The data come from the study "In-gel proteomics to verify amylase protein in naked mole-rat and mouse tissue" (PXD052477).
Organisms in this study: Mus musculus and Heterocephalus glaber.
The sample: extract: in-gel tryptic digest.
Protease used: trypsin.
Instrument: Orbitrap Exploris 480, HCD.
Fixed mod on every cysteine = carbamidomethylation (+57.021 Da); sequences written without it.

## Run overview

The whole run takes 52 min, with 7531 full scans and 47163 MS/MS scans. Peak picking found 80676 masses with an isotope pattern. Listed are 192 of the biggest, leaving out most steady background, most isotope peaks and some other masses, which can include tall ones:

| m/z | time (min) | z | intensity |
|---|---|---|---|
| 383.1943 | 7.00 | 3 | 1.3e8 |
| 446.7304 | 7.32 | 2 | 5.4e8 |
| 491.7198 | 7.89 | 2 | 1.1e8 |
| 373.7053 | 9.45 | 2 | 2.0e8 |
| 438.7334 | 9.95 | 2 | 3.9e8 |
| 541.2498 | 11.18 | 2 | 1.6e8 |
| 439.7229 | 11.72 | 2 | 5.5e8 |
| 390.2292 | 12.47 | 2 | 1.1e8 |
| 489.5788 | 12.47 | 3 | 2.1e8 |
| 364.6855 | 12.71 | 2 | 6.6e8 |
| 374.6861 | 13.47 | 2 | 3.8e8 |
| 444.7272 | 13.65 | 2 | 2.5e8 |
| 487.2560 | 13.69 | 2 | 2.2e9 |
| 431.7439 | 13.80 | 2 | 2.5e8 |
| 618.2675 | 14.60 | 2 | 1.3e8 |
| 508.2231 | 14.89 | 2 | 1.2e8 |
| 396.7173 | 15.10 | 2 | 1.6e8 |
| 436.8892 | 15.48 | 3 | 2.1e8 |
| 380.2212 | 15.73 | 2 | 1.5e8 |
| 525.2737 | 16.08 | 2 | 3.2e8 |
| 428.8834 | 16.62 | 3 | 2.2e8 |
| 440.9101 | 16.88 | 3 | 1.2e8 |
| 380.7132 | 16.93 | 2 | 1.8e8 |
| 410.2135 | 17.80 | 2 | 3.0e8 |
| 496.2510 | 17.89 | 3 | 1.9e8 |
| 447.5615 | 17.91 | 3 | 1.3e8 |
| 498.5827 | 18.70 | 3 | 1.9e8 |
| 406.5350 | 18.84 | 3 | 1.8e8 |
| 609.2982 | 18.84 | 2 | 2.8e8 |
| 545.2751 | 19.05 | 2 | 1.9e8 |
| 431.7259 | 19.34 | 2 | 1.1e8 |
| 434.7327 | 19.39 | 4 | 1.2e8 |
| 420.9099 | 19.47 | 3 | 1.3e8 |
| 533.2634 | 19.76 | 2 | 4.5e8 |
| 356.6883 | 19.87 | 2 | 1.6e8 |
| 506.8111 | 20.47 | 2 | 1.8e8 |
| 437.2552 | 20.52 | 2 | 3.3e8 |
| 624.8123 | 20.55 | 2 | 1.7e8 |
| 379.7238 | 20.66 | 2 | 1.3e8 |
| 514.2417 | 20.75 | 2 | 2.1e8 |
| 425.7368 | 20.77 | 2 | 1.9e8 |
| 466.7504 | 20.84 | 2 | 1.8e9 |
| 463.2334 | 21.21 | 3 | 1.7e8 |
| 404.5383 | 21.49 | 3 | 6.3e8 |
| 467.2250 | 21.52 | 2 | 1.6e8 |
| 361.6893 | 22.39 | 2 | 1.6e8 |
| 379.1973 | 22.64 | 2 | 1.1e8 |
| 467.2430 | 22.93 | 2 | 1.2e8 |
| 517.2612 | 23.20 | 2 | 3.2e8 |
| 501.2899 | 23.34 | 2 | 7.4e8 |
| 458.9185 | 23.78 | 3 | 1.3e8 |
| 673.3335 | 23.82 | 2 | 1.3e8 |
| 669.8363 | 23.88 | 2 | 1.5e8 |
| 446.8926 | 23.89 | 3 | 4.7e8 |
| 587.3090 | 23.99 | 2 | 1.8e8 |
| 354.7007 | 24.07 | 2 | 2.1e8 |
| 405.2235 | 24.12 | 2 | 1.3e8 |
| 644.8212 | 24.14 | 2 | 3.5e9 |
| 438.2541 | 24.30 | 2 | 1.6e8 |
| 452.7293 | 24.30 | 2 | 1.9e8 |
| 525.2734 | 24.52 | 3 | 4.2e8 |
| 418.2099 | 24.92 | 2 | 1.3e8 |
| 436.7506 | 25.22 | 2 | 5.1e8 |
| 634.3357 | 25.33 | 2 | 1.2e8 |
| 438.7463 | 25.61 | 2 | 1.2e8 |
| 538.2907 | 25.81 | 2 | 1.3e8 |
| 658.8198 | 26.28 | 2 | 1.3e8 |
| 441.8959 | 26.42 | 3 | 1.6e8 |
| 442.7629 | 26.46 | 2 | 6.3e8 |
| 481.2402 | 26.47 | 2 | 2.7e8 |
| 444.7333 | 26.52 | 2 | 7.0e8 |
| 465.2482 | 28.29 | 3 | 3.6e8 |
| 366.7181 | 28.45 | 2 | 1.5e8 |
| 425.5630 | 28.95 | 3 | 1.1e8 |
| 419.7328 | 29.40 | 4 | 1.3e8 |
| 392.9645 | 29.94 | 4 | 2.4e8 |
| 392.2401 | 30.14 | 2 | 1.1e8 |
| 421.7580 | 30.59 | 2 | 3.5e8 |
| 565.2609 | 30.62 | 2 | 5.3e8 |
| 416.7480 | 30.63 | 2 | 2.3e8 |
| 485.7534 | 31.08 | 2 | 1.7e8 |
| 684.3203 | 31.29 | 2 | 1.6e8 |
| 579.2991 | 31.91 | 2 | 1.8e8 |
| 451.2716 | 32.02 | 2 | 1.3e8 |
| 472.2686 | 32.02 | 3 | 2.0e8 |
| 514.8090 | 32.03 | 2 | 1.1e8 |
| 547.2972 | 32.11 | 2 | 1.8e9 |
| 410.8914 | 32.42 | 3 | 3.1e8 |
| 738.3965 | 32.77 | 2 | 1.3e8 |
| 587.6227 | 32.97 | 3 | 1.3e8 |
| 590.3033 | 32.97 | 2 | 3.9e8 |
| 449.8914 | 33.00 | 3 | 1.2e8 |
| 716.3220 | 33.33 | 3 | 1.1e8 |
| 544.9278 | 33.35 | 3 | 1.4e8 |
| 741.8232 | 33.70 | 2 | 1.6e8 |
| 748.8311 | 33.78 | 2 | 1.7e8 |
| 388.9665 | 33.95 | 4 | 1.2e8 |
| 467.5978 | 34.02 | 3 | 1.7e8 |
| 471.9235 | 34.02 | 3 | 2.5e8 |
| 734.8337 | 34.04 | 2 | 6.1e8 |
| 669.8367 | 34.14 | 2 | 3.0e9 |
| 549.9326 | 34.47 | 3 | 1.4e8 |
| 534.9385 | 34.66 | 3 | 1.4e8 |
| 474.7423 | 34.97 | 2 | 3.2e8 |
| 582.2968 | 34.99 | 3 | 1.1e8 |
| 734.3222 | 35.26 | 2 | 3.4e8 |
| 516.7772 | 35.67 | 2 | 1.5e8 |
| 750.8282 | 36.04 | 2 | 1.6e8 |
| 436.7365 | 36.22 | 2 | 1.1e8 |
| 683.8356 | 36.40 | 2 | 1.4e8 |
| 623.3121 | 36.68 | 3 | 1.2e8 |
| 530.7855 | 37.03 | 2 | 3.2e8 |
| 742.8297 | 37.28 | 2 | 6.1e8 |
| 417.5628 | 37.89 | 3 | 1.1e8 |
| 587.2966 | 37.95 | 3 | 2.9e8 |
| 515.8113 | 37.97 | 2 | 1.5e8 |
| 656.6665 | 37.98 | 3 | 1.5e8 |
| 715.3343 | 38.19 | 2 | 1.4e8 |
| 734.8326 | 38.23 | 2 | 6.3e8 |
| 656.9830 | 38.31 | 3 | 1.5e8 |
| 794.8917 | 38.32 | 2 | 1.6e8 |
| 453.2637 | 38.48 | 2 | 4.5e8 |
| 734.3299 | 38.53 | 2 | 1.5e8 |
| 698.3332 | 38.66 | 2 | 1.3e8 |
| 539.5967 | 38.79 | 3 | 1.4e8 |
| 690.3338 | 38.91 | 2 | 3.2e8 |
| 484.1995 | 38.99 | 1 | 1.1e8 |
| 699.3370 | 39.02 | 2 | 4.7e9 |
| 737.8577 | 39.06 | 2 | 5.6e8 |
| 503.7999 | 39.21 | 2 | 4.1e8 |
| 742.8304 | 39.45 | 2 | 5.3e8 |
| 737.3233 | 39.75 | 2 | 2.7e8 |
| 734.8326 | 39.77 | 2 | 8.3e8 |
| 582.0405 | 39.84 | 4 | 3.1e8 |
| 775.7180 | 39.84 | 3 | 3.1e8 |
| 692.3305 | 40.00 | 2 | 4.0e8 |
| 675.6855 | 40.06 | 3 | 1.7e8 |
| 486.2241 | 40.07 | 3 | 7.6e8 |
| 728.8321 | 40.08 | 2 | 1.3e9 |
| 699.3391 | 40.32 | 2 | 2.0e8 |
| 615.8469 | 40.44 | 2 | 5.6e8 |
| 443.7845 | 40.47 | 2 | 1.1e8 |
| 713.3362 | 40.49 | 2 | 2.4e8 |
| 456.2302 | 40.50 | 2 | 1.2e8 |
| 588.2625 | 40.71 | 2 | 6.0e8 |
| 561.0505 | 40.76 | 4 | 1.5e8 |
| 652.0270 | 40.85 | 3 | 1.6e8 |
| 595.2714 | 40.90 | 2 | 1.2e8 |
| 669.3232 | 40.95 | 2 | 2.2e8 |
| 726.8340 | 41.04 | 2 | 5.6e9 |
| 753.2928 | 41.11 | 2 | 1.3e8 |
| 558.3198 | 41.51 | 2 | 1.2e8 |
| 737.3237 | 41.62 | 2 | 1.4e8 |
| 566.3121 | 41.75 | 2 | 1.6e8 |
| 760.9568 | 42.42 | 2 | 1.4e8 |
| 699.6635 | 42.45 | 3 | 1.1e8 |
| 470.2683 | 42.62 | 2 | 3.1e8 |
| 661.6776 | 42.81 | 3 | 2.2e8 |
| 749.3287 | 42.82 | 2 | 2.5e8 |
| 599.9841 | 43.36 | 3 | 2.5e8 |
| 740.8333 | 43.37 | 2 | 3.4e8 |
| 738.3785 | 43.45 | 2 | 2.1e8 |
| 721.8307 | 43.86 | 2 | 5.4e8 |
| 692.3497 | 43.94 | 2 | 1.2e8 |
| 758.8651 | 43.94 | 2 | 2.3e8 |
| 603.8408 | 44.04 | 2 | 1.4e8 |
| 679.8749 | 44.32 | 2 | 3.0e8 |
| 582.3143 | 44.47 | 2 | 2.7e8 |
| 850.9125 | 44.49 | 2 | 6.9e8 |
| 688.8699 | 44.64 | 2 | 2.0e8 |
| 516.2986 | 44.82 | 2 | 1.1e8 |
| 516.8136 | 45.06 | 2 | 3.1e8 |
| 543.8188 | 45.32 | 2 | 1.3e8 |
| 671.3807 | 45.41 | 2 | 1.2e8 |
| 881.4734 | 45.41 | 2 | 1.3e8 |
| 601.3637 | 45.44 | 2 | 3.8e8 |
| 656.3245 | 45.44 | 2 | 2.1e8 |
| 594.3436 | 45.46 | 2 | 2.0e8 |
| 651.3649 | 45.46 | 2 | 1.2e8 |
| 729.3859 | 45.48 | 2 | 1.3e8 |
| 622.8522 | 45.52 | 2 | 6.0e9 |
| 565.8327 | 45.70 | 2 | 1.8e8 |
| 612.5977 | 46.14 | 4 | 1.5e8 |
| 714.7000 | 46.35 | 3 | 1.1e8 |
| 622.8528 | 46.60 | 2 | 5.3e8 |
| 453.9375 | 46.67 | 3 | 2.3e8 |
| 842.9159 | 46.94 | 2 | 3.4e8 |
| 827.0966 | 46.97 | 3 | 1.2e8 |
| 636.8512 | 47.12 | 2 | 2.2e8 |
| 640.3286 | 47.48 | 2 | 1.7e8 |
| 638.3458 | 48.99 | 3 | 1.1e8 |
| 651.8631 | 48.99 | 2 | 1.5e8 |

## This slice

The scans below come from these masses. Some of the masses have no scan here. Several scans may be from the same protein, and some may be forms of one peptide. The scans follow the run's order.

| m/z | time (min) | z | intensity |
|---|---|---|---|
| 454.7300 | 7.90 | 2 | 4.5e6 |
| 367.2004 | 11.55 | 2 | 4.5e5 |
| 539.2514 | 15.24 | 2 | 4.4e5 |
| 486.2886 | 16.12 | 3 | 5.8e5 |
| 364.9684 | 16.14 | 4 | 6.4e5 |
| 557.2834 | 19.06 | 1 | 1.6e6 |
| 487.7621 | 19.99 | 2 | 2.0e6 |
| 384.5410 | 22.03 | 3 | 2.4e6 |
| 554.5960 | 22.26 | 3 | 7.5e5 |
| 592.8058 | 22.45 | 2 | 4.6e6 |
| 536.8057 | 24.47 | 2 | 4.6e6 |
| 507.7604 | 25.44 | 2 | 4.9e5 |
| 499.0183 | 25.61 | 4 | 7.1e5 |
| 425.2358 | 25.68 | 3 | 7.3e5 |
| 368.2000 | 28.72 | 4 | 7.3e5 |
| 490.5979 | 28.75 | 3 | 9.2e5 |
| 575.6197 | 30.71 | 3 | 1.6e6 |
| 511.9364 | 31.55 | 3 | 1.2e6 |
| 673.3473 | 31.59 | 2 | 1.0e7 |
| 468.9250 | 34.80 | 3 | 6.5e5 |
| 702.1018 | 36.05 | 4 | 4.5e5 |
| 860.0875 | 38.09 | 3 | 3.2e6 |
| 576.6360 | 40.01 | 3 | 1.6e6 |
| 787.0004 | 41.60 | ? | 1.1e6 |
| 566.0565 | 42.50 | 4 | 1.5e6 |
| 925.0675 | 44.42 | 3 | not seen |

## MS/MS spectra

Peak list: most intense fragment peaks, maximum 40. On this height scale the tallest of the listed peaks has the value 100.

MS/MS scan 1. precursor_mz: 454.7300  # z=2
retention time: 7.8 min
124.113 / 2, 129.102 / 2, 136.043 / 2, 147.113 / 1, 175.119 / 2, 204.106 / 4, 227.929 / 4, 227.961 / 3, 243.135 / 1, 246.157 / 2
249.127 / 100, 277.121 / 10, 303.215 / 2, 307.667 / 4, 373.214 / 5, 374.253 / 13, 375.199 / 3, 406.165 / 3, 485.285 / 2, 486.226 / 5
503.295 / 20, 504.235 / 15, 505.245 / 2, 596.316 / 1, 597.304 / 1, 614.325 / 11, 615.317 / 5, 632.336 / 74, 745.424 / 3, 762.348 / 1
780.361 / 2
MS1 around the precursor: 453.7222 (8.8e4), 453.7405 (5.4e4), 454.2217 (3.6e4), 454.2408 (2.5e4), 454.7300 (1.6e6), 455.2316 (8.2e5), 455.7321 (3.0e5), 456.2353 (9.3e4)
Ranking:
  EFEEARK - very high, 98%
Protein: alpha-1,2-Mannosidase (GW7_13134, G5BEJ6, Heterocephalus glaber)
Fragment assignments:
y1-H2O: 129.102
y1: 147.113
a2: 249.127
b2: 277.121
y2: 303.215
y5-H2O++: 307.667
y3: 374.253
b3: 406.165
y4-H2O: 485.285
y4: 503.295
y5-H2O: 614.325
y5-NH3: 615.317
y5: 632.336
b6: 762.348

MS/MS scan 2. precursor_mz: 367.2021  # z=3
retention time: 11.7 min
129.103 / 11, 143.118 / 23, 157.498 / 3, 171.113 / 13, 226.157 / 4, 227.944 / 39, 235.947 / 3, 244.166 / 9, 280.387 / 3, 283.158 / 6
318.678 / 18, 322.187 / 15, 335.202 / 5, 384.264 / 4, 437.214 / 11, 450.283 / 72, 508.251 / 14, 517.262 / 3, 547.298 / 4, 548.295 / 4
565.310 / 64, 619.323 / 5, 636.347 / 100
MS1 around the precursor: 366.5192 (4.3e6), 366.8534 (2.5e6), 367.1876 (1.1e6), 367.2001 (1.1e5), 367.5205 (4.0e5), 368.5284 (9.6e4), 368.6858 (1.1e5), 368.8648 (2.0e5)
Ranking: no reliable match

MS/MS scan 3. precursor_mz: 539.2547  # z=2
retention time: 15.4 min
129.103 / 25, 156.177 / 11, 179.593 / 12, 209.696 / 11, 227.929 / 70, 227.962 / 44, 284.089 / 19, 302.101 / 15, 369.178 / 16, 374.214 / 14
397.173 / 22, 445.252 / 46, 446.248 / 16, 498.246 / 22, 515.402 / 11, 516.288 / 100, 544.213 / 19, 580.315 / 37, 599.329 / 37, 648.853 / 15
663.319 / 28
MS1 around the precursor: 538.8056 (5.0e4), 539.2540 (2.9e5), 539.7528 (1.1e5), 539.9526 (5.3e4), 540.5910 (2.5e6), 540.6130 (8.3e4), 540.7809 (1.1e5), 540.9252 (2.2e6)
Ranking:
  EGDLM(ox)AAQAR - very high, 99%
Protein: Prelamin-A/C (Lmna, A0AAX6QQT5, Heterocephalus glaber)
Fragment assignments:
b3-H2O: 284.089
b3: 302.101
y3: 374.214
b4-H2O: 397.173
y4: 445.252
y5: 516.288
b5-H2O: 544.213
y6-CH4SO: 599.329
y6: 663.319

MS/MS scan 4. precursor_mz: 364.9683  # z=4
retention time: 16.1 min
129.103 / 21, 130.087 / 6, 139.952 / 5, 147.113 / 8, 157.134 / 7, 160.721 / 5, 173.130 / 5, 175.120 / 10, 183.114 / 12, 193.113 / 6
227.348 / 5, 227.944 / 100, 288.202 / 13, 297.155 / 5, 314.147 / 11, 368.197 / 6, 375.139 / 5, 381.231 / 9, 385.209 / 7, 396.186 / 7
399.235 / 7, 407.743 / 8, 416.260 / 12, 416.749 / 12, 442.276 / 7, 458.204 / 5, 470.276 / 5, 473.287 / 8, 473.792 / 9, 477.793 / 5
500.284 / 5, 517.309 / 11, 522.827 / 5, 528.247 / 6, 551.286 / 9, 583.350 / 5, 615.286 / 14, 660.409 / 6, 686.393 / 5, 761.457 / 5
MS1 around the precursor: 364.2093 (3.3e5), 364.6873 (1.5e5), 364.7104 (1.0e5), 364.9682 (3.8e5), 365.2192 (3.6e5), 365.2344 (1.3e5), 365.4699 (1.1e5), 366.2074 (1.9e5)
Ranking:
  AANGVVLATEKKQK - very high, 99%
Protein: Proteasome subunit alpha type-2 (Psma2, P49722, Mus musculus)
Fragment assignments:
y1-H2O: 129.103
y1-NH3: 130.087
y1: 147.113
b4: 314.147
y6++: 381.231
b5-NH3: 396.186
y7-H2O++: 407.743
y7++: 416.749
y8++: 473.287
y8++ M+1: 473.792
y9++: 522.827
y5: 660.409
y6: 761.457

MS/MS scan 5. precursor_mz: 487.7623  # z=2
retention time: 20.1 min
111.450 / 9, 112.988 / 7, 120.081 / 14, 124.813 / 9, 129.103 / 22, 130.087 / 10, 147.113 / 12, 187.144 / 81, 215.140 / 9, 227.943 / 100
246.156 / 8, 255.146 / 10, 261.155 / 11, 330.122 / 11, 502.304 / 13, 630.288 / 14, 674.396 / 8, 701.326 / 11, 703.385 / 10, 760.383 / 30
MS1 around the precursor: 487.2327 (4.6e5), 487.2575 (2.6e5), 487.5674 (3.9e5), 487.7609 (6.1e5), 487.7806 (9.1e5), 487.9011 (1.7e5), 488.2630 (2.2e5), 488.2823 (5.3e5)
Ranking:
  TIEELQNK - moderate, 80%
Protein: Keratin, type I cytoskeletal 17 (KRT17, Q04695, Homo sapiens) (or a close relative), a common contaminant, if the peptide is right
Fragment assignments:
y1-H2O: 129.103
y1-NH3: 130.087
y1: 147.113
a2: 187.144
b2: 215.140
y2: 261.155
y4: 502.304
y6: 760.383

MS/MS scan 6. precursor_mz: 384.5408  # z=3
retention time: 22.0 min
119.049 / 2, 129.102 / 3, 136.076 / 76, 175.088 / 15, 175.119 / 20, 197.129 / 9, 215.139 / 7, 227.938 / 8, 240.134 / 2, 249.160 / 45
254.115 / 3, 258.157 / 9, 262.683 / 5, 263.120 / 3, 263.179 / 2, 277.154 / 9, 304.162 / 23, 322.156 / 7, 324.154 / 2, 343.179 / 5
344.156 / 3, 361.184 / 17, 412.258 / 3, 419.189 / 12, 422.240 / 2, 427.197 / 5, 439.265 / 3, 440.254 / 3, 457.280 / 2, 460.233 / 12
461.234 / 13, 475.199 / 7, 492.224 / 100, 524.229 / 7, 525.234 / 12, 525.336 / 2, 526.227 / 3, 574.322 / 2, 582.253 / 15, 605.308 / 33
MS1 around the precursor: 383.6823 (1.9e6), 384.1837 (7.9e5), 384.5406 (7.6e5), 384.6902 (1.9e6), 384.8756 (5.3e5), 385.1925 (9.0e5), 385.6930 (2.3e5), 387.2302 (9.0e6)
Ranking:
  QKSILYDER - very high, 99%
Protein: Proteasome subunit alpha type-2 (Psma2, P49722, Mus musculus)
Fragment assignments:
immonium Y: 136.076
y1: 175.119
b2-NH3: 240.134
y2: 304.162
y3: 419.189
b4-H2O: 439.265
b4-NH3: 440.254
b4: 457.280
y4: 582.253

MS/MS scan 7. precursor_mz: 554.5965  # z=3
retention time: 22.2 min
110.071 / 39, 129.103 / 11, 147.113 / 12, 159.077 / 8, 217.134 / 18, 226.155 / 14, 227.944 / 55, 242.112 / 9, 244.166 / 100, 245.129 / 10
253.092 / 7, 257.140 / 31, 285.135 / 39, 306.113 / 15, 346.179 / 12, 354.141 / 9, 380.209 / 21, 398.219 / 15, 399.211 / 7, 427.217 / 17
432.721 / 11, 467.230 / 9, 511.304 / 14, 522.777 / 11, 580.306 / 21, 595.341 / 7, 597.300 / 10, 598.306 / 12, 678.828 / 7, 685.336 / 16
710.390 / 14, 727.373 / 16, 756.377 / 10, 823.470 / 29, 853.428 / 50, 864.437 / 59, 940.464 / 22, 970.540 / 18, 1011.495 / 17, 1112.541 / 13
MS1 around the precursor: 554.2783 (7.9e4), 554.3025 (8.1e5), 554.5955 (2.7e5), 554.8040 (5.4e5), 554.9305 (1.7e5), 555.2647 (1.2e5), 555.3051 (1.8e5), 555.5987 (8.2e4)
Ranking:
  SAM(ox)PFTASPASNTAHR - very high, 99%
Protein: PDZ and LIM domain protein 1 (Pdlim1, G5C149, Heterocephalus glaber)
Fragment assignments:
immonium H: 110.071
b2: 159.077
b3-CH4SO: 242.112
b3: 306.113
PFT internal: 346.179
y8++: 427.217
y4-NH3: 467.230
y5: 598.306
y13++: 678.828
y6: 685.336
y7: 756.377
y8: 853.428
y9: 940.464
y10: 1011.495
y11: 1112.541
Looks chimeric with: HFILTHDPK, charge 2, m/z 554.30; its peaks: y1 147.113, y2 244.166, b2 285.135, b3 398.219, b4 511.304, y5 597.300, y7 823.470, b7 864.437, y8 970.540

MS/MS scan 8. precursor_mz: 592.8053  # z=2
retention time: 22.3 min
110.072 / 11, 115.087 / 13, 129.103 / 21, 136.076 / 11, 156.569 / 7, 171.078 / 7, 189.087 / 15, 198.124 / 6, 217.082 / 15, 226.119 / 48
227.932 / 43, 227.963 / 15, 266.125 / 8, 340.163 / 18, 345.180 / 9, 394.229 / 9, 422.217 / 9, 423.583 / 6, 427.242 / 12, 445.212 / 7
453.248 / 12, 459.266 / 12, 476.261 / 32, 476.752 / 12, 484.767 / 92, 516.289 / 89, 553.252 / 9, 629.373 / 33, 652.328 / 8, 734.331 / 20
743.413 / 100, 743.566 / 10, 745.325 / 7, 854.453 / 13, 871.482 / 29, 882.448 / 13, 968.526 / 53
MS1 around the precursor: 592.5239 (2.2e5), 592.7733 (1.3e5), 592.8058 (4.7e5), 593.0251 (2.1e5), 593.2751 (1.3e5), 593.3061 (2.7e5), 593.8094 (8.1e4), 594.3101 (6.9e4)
Ranking:
  SEPQNLGGVAGR - very high, 99%
Protein: small monomeric GTPase (RAB5B, G5BB94, Heterocephalus glaber)
Fragment assignments:
a2: 189.087
PQ-CO internal: 198.124
b2: 217.082
PQ internal: 226.119
PQN internal: 340.163
PQNL internal: 453.248
y5: 459.266
y10++: 484.767
y6: 516.289
y7: 629.373
y8: 743.413
y9-NH3: 854.453
y9: 871.482
y10: 968.526
Looks chimeric with: HQGVMVGM(ox)GQKDSYVGDEAQSK, charge 4, m/z 592.52; its peaks: b2 266.125, b4 422.217, b5 553.252, b6 652.328, y7 734.331

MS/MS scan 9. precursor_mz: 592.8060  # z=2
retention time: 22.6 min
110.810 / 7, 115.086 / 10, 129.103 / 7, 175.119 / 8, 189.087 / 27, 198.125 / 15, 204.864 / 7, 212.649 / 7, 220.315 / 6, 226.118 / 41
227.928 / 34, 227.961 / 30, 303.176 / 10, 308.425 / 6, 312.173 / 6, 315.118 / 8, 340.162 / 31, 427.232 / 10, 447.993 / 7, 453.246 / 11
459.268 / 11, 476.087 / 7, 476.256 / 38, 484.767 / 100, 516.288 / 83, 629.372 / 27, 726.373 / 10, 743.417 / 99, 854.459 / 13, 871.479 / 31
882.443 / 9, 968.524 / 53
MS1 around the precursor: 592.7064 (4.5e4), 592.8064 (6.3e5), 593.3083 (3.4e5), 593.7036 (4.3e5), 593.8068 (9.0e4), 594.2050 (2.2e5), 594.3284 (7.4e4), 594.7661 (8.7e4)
The same precursor as scan 8 and at about the same time. Recurring here: that scan's y5, y6, y7, y8, y9, y10 and y10++.
Ranking:
  SEPQNLGGVAGR - very high, 99%
Protein: small monomeric GTPase (RAB5B, G5BB94, Heterocephalus glaber)
Fragment assignments:
y1: 175.119
a2: 189.087
PQ-CO internal: 198.125
PQ internal: 226.118
y3: 303.176
PQN internal: 340.162
PQNL internal: 453.246
y5: 459.268
y10-NH3++: 476.256
y10++: 484.767
y6: 516.288
y7: 629.372
y8: 743.417
y9-NH3: 854.459
y9: 871.479
b9: 882.443
y10: 968.524

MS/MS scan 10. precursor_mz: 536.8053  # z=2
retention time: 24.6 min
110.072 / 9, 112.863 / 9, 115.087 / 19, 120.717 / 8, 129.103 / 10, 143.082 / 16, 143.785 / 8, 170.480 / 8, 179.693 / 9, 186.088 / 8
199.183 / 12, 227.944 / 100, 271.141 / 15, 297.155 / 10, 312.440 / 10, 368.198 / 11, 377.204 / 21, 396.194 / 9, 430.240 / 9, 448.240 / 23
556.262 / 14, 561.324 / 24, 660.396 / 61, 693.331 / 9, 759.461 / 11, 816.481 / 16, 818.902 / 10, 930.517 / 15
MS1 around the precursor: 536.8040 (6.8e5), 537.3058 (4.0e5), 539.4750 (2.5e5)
Ranking:
  AANGVVLATEK - very high, 99%
Protein: Proteasome subunit alpha type-2 (Psma2, P49722, Mus musculus)
Fragment assignments:
a2: 115.087
y1-H2O: 129.103
b2: 143.082
AN internal: 186.088
NGV internal: 271.141
y3: 377.204
b5-NH3: 396.194
y4: 448.240
y5: 561.324
y6: 660.396
y7: 759.461
y8: 816.481
y9: 930.517

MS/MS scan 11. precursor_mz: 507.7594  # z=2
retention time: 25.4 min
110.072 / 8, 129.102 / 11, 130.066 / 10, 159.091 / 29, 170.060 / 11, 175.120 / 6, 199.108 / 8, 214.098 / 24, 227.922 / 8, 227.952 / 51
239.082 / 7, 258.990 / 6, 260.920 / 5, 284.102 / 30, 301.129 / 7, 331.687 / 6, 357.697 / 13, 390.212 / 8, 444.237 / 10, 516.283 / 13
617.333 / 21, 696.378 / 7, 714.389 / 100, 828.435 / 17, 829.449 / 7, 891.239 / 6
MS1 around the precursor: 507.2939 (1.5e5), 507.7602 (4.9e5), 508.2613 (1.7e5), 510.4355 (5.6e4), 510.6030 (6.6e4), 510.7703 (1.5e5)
Ranking:
  WNPTQNVR - very high, 99%
Protein: Ubiquitin-conjugating enzyme E2 R1 (Cdc34, Q8CFI2, Mus musculus) (or a close relative)
Fragment assignments:
immonium W: 159.091
y1: 175.120
PT internal: 199.108
b2-NH3: 284.102
b2: 301.129
y6++: 357.697
y4: 516.283
y5: 617.333
y6-H2O: 696.378
y6: 714.389
y7: 828.435

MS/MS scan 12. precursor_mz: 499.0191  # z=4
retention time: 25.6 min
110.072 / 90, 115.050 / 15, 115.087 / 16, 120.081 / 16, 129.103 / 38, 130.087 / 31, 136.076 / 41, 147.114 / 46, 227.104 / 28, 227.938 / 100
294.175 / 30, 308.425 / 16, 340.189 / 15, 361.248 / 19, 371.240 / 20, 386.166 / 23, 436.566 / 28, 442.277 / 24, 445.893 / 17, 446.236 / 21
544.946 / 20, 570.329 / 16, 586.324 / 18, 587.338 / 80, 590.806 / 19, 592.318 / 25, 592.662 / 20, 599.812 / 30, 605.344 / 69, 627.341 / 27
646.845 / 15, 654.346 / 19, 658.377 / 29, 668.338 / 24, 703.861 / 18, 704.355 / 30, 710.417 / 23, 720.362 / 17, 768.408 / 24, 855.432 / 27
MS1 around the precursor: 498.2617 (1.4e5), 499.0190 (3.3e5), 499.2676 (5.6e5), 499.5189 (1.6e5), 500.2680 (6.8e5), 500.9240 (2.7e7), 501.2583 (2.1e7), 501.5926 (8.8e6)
Ranking:
  NSQKIDRLDGAHAPELTK - high, 90%
Protein: Glutaredoxin-3 (GLRX3, A0A0P6IXB8, Heterocephalus glaber)
Fragment assignments:
immonium H: 110.072
y1-H2O: 129.103
y1-NH3: 130.087
y1: 147.114
PE internal: 227.104
y5++: 294.175
PEL internal: 340.189
y3: 361.248
y12+++: 436.566
b12+++: 445.893
b15+++: 544.946
y5: 587.338
b11-H2O++: 590.806
b11++: 599.812
y12++: 654.346
y6: 658.377
b12++: 668.338
b13++: 703.861
y14++: 768.408

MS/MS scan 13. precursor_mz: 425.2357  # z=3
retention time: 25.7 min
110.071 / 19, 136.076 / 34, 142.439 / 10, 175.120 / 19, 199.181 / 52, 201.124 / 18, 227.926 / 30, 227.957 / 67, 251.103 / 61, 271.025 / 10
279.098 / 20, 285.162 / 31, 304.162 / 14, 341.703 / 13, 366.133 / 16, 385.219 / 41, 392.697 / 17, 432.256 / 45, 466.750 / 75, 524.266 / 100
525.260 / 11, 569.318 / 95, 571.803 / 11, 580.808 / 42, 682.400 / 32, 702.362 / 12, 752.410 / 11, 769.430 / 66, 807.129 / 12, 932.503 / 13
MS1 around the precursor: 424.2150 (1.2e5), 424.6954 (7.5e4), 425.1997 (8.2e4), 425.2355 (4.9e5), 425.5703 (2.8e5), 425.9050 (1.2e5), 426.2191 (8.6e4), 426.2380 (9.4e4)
Ranking:
  LLDYSLHKER - very high, 99%
Protein: Protein canopy homolog 3 (Cnpy3, Q9DAU1, Mus musculus)
Fragment assignments:
immonium H: 110.071
immonium Y: 136.076
y1: 175.120
a2: 199.181
SL internal: 201.124
YS internal: 251.103
DY internal: 279.098
y4++: 285.162
y2: 304.162
y5++: 341.703
DYS internal: 366.133
y6++: 385.219
y3: 432.256
y7++: 466.750
y8++: 524.266
y4: 569.318
y9-H2O++: 571.803
y9++: 580.808
y5: 682.400
y6-NH3: 752.410
y6: 769.430
y7: 932.503

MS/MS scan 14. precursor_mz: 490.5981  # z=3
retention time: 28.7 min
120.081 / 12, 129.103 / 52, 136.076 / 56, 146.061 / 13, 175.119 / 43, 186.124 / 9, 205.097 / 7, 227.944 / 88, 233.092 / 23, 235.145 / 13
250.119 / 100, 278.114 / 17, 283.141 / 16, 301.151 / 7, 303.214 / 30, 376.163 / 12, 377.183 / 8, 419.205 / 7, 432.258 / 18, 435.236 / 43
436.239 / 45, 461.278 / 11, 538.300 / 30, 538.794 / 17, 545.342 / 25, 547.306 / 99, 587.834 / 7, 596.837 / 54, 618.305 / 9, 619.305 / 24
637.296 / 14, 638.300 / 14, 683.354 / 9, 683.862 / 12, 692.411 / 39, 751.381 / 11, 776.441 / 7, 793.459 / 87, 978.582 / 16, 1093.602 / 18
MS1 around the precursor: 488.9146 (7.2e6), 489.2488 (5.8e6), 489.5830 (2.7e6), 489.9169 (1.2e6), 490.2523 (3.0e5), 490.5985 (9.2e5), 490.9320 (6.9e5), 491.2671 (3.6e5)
Ranking:
  NYVN(deam)GKTFLEKR - high, 90%
Protein: Proteasome subunit alpha type-2 (Psma2, P49722, Mus musculus)
Fragment assignments:
immonium F: 120.081
immonium Y: 136.076
y1: 175.119
GK internal: 186.124
a2: 250.119
b2: 278.114
N(deam)GK internal: 301.151
y2: 303.214
b3: 377.183
y3: 432.258
y7++: 461.278
y9-H2O++: 538.300
y9-NH3++: 538.794
y4: 545.342
y9++: 547.306
y10-H2O++: 587.834
y10++: 596.837
y5: 692.411
y6: 793.459
y8: 978.582
y9: 1093.602

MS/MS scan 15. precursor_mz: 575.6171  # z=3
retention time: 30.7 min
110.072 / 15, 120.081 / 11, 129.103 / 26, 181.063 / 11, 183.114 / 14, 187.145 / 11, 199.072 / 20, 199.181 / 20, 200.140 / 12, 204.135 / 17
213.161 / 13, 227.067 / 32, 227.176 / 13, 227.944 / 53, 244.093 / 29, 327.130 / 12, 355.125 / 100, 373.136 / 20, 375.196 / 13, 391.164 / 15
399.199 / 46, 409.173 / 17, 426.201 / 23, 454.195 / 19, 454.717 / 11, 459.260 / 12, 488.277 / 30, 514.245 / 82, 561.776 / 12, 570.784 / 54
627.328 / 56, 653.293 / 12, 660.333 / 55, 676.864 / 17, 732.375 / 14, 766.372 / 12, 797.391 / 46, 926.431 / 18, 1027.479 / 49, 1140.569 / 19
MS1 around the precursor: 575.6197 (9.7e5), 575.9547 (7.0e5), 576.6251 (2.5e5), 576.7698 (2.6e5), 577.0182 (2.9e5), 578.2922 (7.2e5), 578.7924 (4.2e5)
Ranking:
  EDQVLITEHGDLGNGK - high, 90%
Protein: F-actin-capping protein subunit alpha (CAPZA2, A0A0P6JEE0, Heterocephalus glaber)
Fragment assignments:
immonium H: 110.072
y1-H2O: 129.103
LI-CO internal: 199.181
y2: 204.135
VL internal: 213.161
b2-H2O: 227.067
LI internal: 227.176
DQ internal: 244.093
b3-H2O: 355.125
b3: 373.136
y4: 375.196
y8++: 399.199
b4-H2O: 454.195
y9-H2O++: 454.717
y5: 488.277
y10++: 514.245
b10++: 561.776
y11++: 570.784
y12++: 627.328
y7: 660.333
y13++: 676.864
y14-NH3++: 732.375
y8: 797.391
y9: 926.431
y10: 1027.479
y11: 1140.569

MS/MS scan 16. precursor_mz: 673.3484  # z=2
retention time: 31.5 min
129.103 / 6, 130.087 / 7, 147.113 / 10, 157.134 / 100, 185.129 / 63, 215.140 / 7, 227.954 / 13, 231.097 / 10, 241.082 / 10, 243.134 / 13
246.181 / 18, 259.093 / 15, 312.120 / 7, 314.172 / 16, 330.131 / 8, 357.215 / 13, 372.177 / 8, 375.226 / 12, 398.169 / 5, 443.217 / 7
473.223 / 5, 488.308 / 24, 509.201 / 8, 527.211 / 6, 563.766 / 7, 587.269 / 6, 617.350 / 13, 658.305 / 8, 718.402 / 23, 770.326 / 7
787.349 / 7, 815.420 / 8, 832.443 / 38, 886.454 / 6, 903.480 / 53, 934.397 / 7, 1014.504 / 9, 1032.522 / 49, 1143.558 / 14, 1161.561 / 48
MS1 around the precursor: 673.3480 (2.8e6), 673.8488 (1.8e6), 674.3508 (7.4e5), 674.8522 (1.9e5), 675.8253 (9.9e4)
Ranking:
  ALEEANTELEVK - very high, 99%
Protein: Keratin, type I cytoskeletal 17 (KRT17, Q04695, Homo sapiens) (or a close relative), a common contaminant
Fragment assignments:
y1-H2O: 129.103
y1-NH3: 130.087
y1: 147.113
a2: 157.134
b2: 185.129
LE-CO internal: 215.140
TE internal: 231.097
EE-H2O internal: 241.082
LE internal: 243.134
y2: 246.181
EE internal: 259.093
EEA-H2O internal: 312.120
b3: 314.172
EEA internal: 330.131
y3-H2O: 357.215
LEE internal: 372.177
y3: 375.226
b4: 443.217
TELE internal: 473.223
y4: 488.308
y5: 617.350
y6: 718.402
y7-NH3: 815.420
y7: 832.443
y8-NH3: 886.454
y8: 903.480
y9-H2O: 1014.504
y9: 1032.522
y10-H2O: 1143.558
y10: 1161.561

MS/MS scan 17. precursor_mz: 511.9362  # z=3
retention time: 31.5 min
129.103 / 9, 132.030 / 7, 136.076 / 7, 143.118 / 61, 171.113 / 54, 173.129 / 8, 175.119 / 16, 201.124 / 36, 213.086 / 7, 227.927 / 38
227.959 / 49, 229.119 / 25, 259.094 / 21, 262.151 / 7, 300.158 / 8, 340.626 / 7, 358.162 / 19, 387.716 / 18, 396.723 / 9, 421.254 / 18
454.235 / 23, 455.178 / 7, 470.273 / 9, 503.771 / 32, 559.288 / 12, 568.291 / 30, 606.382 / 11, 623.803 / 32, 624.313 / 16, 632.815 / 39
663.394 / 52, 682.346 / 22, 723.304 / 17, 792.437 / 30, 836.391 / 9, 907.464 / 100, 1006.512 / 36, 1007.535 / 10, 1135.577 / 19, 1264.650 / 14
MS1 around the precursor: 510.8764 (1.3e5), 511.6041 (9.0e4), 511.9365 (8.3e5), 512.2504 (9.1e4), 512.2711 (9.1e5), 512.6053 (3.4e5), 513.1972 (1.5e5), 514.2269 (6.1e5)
Ranking:
  VAVEEVDEGGKFVR - very high, 99%
Protein: Prelamin-A/C (Lmna, A0AAX6QQT5, Heterocephalus glaber)
Fragment assignments:
a2: 143.118
b2: 171.113
y1: 175.119
VE-CO internal: 201.124
VE internal: 229.119
EE internal: 259.094
AVE internal: 300.158
VEE internal: 358.162
y7-H2O++: 387.716
y7++: 396.723
y3: 421.254
y8++: 454.235
y9++: 503.771
y10-H2O++: 559.288
y10++: 568.291
y11-H2O++: 623.803
y11++: 632.815
y6: 663.394
y12++: 682.346
y7: 792.437
y8: 907.464
y10: 1135.577

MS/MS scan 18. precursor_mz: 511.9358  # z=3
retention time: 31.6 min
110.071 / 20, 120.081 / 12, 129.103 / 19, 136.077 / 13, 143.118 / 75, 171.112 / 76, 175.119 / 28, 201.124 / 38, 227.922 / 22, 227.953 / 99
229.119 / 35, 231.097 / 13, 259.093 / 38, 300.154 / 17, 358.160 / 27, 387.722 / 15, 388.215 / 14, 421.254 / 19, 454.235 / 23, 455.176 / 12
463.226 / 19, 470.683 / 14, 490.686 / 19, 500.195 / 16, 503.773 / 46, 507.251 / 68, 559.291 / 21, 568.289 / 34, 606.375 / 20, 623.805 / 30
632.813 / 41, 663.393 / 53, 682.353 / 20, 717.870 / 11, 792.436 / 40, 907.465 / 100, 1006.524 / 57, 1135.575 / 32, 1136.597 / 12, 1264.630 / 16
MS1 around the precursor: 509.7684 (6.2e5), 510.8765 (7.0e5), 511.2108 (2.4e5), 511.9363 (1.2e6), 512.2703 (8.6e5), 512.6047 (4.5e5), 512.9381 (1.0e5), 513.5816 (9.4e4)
The same precursor as scan 17 and at about the same time. Recurring here: scan 17's y7, y8, y8++, y9++, y10, y10++, y11++ and y12++.
Ranking:
  VAVEEVDEGGKFVR - very high, 99%
Protein: Prelamin-A/C (Lmna, A0AAX6QQT5, Heterocephalus glaber)
Fragment assignments:
immonium F: 120.081
a2: 143.118
b2: 171.112
y1: 175.119
VE-CO internal: 201.124
VE internal: 229.119
EE-CO internal: 231.097
EE internal: 259.093
AVE internal: 300.154
VEE internal: 358.160
y7-H2O++: 387.722
y7-NH3++: 388.215
y3: 421.254
y8++: 454.235
y9++: 503.773
y10-H2O++: 559.291
y10++: 568.289
y5: 606.375
y11-H2O++: 623.805
y11++: 632.813
y6: 663.393
y12++: 682.353
y13++: 717.870
y7: 792.436
y8: 907.465
y9: 1006.524
y10: 1135.575
y11: 1264.630

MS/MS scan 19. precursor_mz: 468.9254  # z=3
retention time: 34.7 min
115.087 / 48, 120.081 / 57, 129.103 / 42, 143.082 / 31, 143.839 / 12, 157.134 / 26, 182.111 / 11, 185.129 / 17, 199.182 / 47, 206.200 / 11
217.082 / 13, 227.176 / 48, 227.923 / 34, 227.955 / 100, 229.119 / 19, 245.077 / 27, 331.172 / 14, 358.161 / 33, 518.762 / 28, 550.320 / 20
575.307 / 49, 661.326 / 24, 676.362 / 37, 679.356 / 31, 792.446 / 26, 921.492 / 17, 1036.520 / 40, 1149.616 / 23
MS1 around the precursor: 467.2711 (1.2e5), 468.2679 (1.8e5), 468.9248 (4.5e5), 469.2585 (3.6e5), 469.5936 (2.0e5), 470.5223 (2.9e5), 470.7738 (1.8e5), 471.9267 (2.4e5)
Ranking:
  AAILDEIETSKKS - very high, 99%
Protein: Large ribosomal subunit protein bL19m (MRPL19, A0A0P6JEQ3, Heterocephalus glaber)
Fragment assignments:
a2: 115.087
b2: 143.082
LDE internal: 358.161
y9++: 518.762
y5: 550.320
y10++: 575.307
y6: 679.356
y7: 792.446
y8: 921.492
y9: 1036.520
y10: 1149.616

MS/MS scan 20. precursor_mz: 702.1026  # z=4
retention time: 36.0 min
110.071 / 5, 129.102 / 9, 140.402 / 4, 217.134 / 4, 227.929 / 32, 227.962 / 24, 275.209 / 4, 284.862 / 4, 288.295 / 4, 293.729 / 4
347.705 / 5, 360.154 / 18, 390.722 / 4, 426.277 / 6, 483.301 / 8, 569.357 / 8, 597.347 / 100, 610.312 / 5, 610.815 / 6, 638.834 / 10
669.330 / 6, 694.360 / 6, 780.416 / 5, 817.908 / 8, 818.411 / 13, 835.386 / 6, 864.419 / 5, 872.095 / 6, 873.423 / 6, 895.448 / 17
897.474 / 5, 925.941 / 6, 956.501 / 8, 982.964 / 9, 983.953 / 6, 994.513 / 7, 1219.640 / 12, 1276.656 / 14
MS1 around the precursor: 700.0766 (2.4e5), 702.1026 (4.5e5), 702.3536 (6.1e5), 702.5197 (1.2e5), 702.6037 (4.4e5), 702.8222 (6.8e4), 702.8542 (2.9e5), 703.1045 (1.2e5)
Ranking:
  ARVVGNPFDSQTEQGPQVDETQFKK - very high, 99%
Protein: aldehyde dehydrogenase (NAD(+)) (Aldh2, G5AKU7, Heterocephalus glaber)
Fragment assignments:
y1-H2O: 129.102
y2: 275.209
b7++: 347.705
PFD internal: 360.154
y6++: 390.722
b4: 426.277
b5: 483.301
b6: 597.347
y10++: 610.312
y10++ M+1: 610.815
y11++: 638.834
y6: 780.416
y14++: 817.908
y14++ M+1: 818.411
y15-NH3++: 873.423
y7: 895.448
b9: 956.501
y17++: 982.964
y8: 994.513
y10: 1219.640
y11: 1276.656

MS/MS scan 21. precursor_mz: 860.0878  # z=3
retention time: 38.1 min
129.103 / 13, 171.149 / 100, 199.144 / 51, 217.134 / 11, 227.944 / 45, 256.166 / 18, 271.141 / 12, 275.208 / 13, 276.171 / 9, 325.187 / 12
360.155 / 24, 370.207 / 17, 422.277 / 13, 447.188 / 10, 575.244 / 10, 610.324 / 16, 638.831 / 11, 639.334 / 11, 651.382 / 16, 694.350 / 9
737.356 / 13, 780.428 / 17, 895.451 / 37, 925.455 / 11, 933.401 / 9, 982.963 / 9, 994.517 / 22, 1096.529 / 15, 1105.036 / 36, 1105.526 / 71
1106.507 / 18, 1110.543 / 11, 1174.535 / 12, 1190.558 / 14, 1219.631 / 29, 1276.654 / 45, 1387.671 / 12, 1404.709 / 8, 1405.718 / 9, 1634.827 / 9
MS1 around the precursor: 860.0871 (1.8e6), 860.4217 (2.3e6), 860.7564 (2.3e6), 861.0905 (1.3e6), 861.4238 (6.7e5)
Compared with scan 20, the neutral mass is about 227.14 Da lighter. Recurring here: scan 20's y6, y7, y8, y10, y10++, y11, y11++ and y17++. Shifted by that mass: scan 20's b4 to 199.144 (b2 here), b5 to 256.166 (b3 here), b6 to 370.207 (b4 here).
Ranking:
  VVGNPFDSQTEQGPQVDETQFKK - very high, 99%
Protein: aldehyde dehydrogenase (NAD(+)) (Aldh2, G5AKU7, Heterocephalus glaber)
Fragment assignments:
y1-H2O: 129.103
a2: 171.149
b2: 199.144
b3: 256.166
VGN internal: 271.141
y2: 275.208
FK internal: 276.171
PQV internal: 325.187
PFD internal: 360.155
b4: 370.207
y3: 422.277
PFDS internal: 447.188
PFDSQ internal: 575.244
y10++: 610.324
y11++: 638.831
y11++ M+1: 639.334
y5: 651.382
y12-NH3++: 694.350
y6: 780.428
y7: 895.451
y16++: 925.455
y17++: 982.963
y8: 994.517
y19++: 1105.036
b11: 1174.535
y21++: 1190.558
y10: 1219.631
y11: 1276.654
y12-NH3: 1387.671
y12: 1404.709
y12 M+1: 1405.718

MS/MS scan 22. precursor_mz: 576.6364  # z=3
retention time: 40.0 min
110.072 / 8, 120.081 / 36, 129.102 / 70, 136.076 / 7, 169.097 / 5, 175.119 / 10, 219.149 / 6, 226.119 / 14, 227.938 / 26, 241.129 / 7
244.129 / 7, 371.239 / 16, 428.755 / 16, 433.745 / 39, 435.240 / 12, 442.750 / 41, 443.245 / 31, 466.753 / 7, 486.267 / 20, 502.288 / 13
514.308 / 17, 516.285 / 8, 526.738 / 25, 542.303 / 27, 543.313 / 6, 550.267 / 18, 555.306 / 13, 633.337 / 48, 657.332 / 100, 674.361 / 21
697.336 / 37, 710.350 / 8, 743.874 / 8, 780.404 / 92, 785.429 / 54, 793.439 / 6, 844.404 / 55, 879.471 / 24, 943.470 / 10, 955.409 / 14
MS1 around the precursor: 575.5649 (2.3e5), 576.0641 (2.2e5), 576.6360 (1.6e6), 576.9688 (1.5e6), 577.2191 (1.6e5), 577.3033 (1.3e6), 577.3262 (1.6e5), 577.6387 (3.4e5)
Ranking:
  TRANVDKVFFDLM(ox)R - very high, 99%
Protein: small monomeric GTPase (RALB, A0A0P6JCL2, Heterocephalus glaber) (or a close relative)
Fragment assignments:
immonium F: 120.081
y1: 175.119
b2-NH3: 241.129
DK internal: 244.129
y3-CH4SO: 371.239
b8-H2O++: 433.745
y3: 435.240
b8++: 442.750
y4-CH4SO: 486.267
a5: 514.308
b9++: 516.285
b5: 542.303
y4: 550.267
precursor-CH4SO+++: 555.306
y5-CH4SO: 633.337
b6: 657.332
y5: 697.336
y6-CH4SO: 780.404
b7: 785.429
y6: 844.404
y7-CH4SO: 879.471
y7: 943.470

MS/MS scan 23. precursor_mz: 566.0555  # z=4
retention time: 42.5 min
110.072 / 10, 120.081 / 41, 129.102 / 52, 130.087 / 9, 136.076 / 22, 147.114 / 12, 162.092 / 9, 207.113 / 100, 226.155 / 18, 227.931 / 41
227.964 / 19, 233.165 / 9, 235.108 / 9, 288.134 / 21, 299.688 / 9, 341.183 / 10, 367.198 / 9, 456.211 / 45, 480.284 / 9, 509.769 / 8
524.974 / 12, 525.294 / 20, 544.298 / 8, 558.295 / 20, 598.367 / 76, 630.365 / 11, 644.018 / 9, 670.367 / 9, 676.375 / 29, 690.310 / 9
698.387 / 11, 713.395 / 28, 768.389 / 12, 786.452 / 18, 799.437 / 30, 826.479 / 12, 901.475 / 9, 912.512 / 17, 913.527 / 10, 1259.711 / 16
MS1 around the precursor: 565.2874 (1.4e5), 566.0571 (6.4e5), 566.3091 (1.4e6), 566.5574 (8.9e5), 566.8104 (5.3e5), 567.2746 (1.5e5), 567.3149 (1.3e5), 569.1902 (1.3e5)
Ranking:
  SFPKDDPSKPIHLTAFLGYK - very high, 99%
Protein: Large ribosomal subunit protein uL3 (GW7_02595, G5AYU8, Heterocephalus glaber)
Fragment assignments:
immonium H: 110.072
immonium F: 120.081
y1-H2O: 129.102
y1-NH3: 130.087
immonium Y: 136.076
y1: 147.114
a2: 207.113
PK internal: 226.155
b2: 235.108
y6-NH3++: 341.183
y3: 367.198
PKDD internal: 456.211
y4: 480.284
y9++: 525.294
y19++++: 544.298
y11++: 630.365
y17+++: 644.018
y18+++: 676.375
b6: 690.310
y6: 698.387
y14++: 786.452
y7: 799.437
y16++: 901.475
y8: 912.512
y11: 1259.711

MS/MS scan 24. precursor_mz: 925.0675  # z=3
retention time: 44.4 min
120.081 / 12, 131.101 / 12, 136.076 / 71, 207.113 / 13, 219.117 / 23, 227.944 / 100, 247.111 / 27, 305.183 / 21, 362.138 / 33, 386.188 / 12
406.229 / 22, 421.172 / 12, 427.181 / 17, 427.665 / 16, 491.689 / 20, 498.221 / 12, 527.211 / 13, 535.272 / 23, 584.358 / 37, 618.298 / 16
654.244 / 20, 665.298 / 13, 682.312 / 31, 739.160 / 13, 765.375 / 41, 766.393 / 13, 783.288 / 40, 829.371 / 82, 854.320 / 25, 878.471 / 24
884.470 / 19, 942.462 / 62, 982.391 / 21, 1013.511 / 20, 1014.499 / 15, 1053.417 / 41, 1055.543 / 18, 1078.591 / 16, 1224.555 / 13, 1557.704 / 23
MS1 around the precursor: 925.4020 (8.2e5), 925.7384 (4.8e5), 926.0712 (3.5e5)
Ranking:
  M(ox)VDYEEAQAYADDNSLLFM(ox)ETSAK - very high, 99%
Protein: small monomeric GTPase (RAB5B, G5BB94, Heterocephalus glaber)
Fragment assignments:
immonium F: 120.081
immonium Y: 136.076
a2: 219.117
b2: 247.111
y3: 305.183
b3: 362.138
y4: 406.229
AYAD internal: 421.172
y5: 535.272
b5: 654.244
y6: 682.312
y7-CH4SO: 765.375
b6: 783.288
y7: 829.371
b7: 854.320
y8: 942.462
b8: 982.391
b9: 1053.417
y9: 1055.543
y14: 1557.704

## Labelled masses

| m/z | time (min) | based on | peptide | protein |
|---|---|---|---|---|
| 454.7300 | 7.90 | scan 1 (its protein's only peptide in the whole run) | EFEEARK | alpha-1,2-Mannosidase (G5BEJ6) (rests on one peptide) |
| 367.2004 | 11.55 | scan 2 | not assigned | - |
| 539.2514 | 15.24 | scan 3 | EGDLM(ox)AAQAR | Lmna |
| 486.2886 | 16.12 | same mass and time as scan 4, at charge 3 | AANGVVLATEKKQK | Psma2 |
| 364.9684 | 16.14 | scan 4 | AANGVVLATEKKQK | Psma2 |
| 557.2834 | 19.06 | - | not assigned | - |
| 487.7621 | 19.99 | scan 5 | TIEELQNK (uncertain) | KRT17 of Homo sapiens (or a close relative), a contaminant, if the peptide is right |
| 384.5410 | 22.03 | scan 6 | QKSILYDER | Psma2 |
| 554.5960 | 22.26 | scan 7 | SAM(ox)PFTASPASNTAHR | Pdlim1 |
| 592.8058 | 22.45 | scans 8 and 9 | SEPQNLGGVAGR | RAB5B |
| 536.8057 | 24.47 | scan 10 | AANGVVLATEK | Psma2 |
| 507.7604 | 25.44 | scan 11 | WNPTQNVR | Cdc34 (or a close relative) |
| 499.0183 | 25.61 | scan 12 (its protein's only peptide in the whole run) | NSQKIDRLDGAHAPELTK | GLRX3 (rests on one peptide) |
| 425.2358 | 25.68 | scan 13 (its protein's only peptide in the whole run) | LLDYSLHKER | Cnpy3 (rests on one peptide) |
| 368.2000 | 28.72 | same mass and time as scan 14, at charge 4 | NYVN(deam)GKTFLEKR | Psma2 |
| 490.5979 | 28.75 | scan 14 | NYVN(deam)GKTFLEKR | Psma2 |
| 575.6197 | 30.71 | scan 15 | EDQVLITEHGDLGNGK | CAPZA2 |
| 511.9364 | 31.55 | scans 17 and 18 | VAVEEVDEGGKFVR | Lmna |
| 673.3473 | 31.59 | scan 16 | ALEEANTELEVK | KRT17 of Homo sapiens (or a close relative), a contaminant |
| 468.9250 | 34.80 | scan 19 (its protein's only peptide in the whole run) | AAILDEIETSKKS | MRPL19 (rests on one peptide) |
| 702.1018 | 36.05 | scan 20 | ARVVGNPFDSQTEQGPQVDETQFKK | Aldh2 |
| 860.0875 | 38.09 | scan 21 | VVGNPFDSQTEQGPQVDETQFKK | Aldh2 |
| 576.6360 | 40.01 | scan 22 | TRANVDKVFFDLM(ox)R | RALB (or a close relative) |
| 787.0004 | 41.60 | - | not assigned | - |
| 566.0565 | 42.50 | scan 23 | SFPKDDPSKPIHLTAFLGYK | Large ribosomal subunit protein uL3 (G5AYU8) |
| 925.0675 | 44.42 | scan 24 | M(ox)VDYEEAQAYADDNSLLFM(ox)ETSAK | RAB5B |

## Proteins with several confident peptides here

- Scans 3, 17 and 18: 2 peptides of Prelamin-A/C (Lmna, A0AAX6QQT5, Heterocephalus glaber). These scans cover residues 124-133 and 441-454 of its 613 residues.
- Scans 4, 6, 10 and 14: 4 peptides of Proteasome subunit alpha type-2 (Psma2, P49722, Mus musculus). These scans cover residues 40-60 and 166-177 of its 234 residues.
- Scans 8, 9 and 24: 2 peptides of small monomeric GTPase (RAB5B, G5BB94, Heterocephalus glaber). These scans cover residues 142-165 and 184-195 of its 215 residues.
- Scans 20 and 21: 2 peptides of aldehyde dehydrogenase (NAD(+)) (Aldh2, G5AKU7, Heterocephalus glaber). These scans cover residues 349-373 of its 521 residues.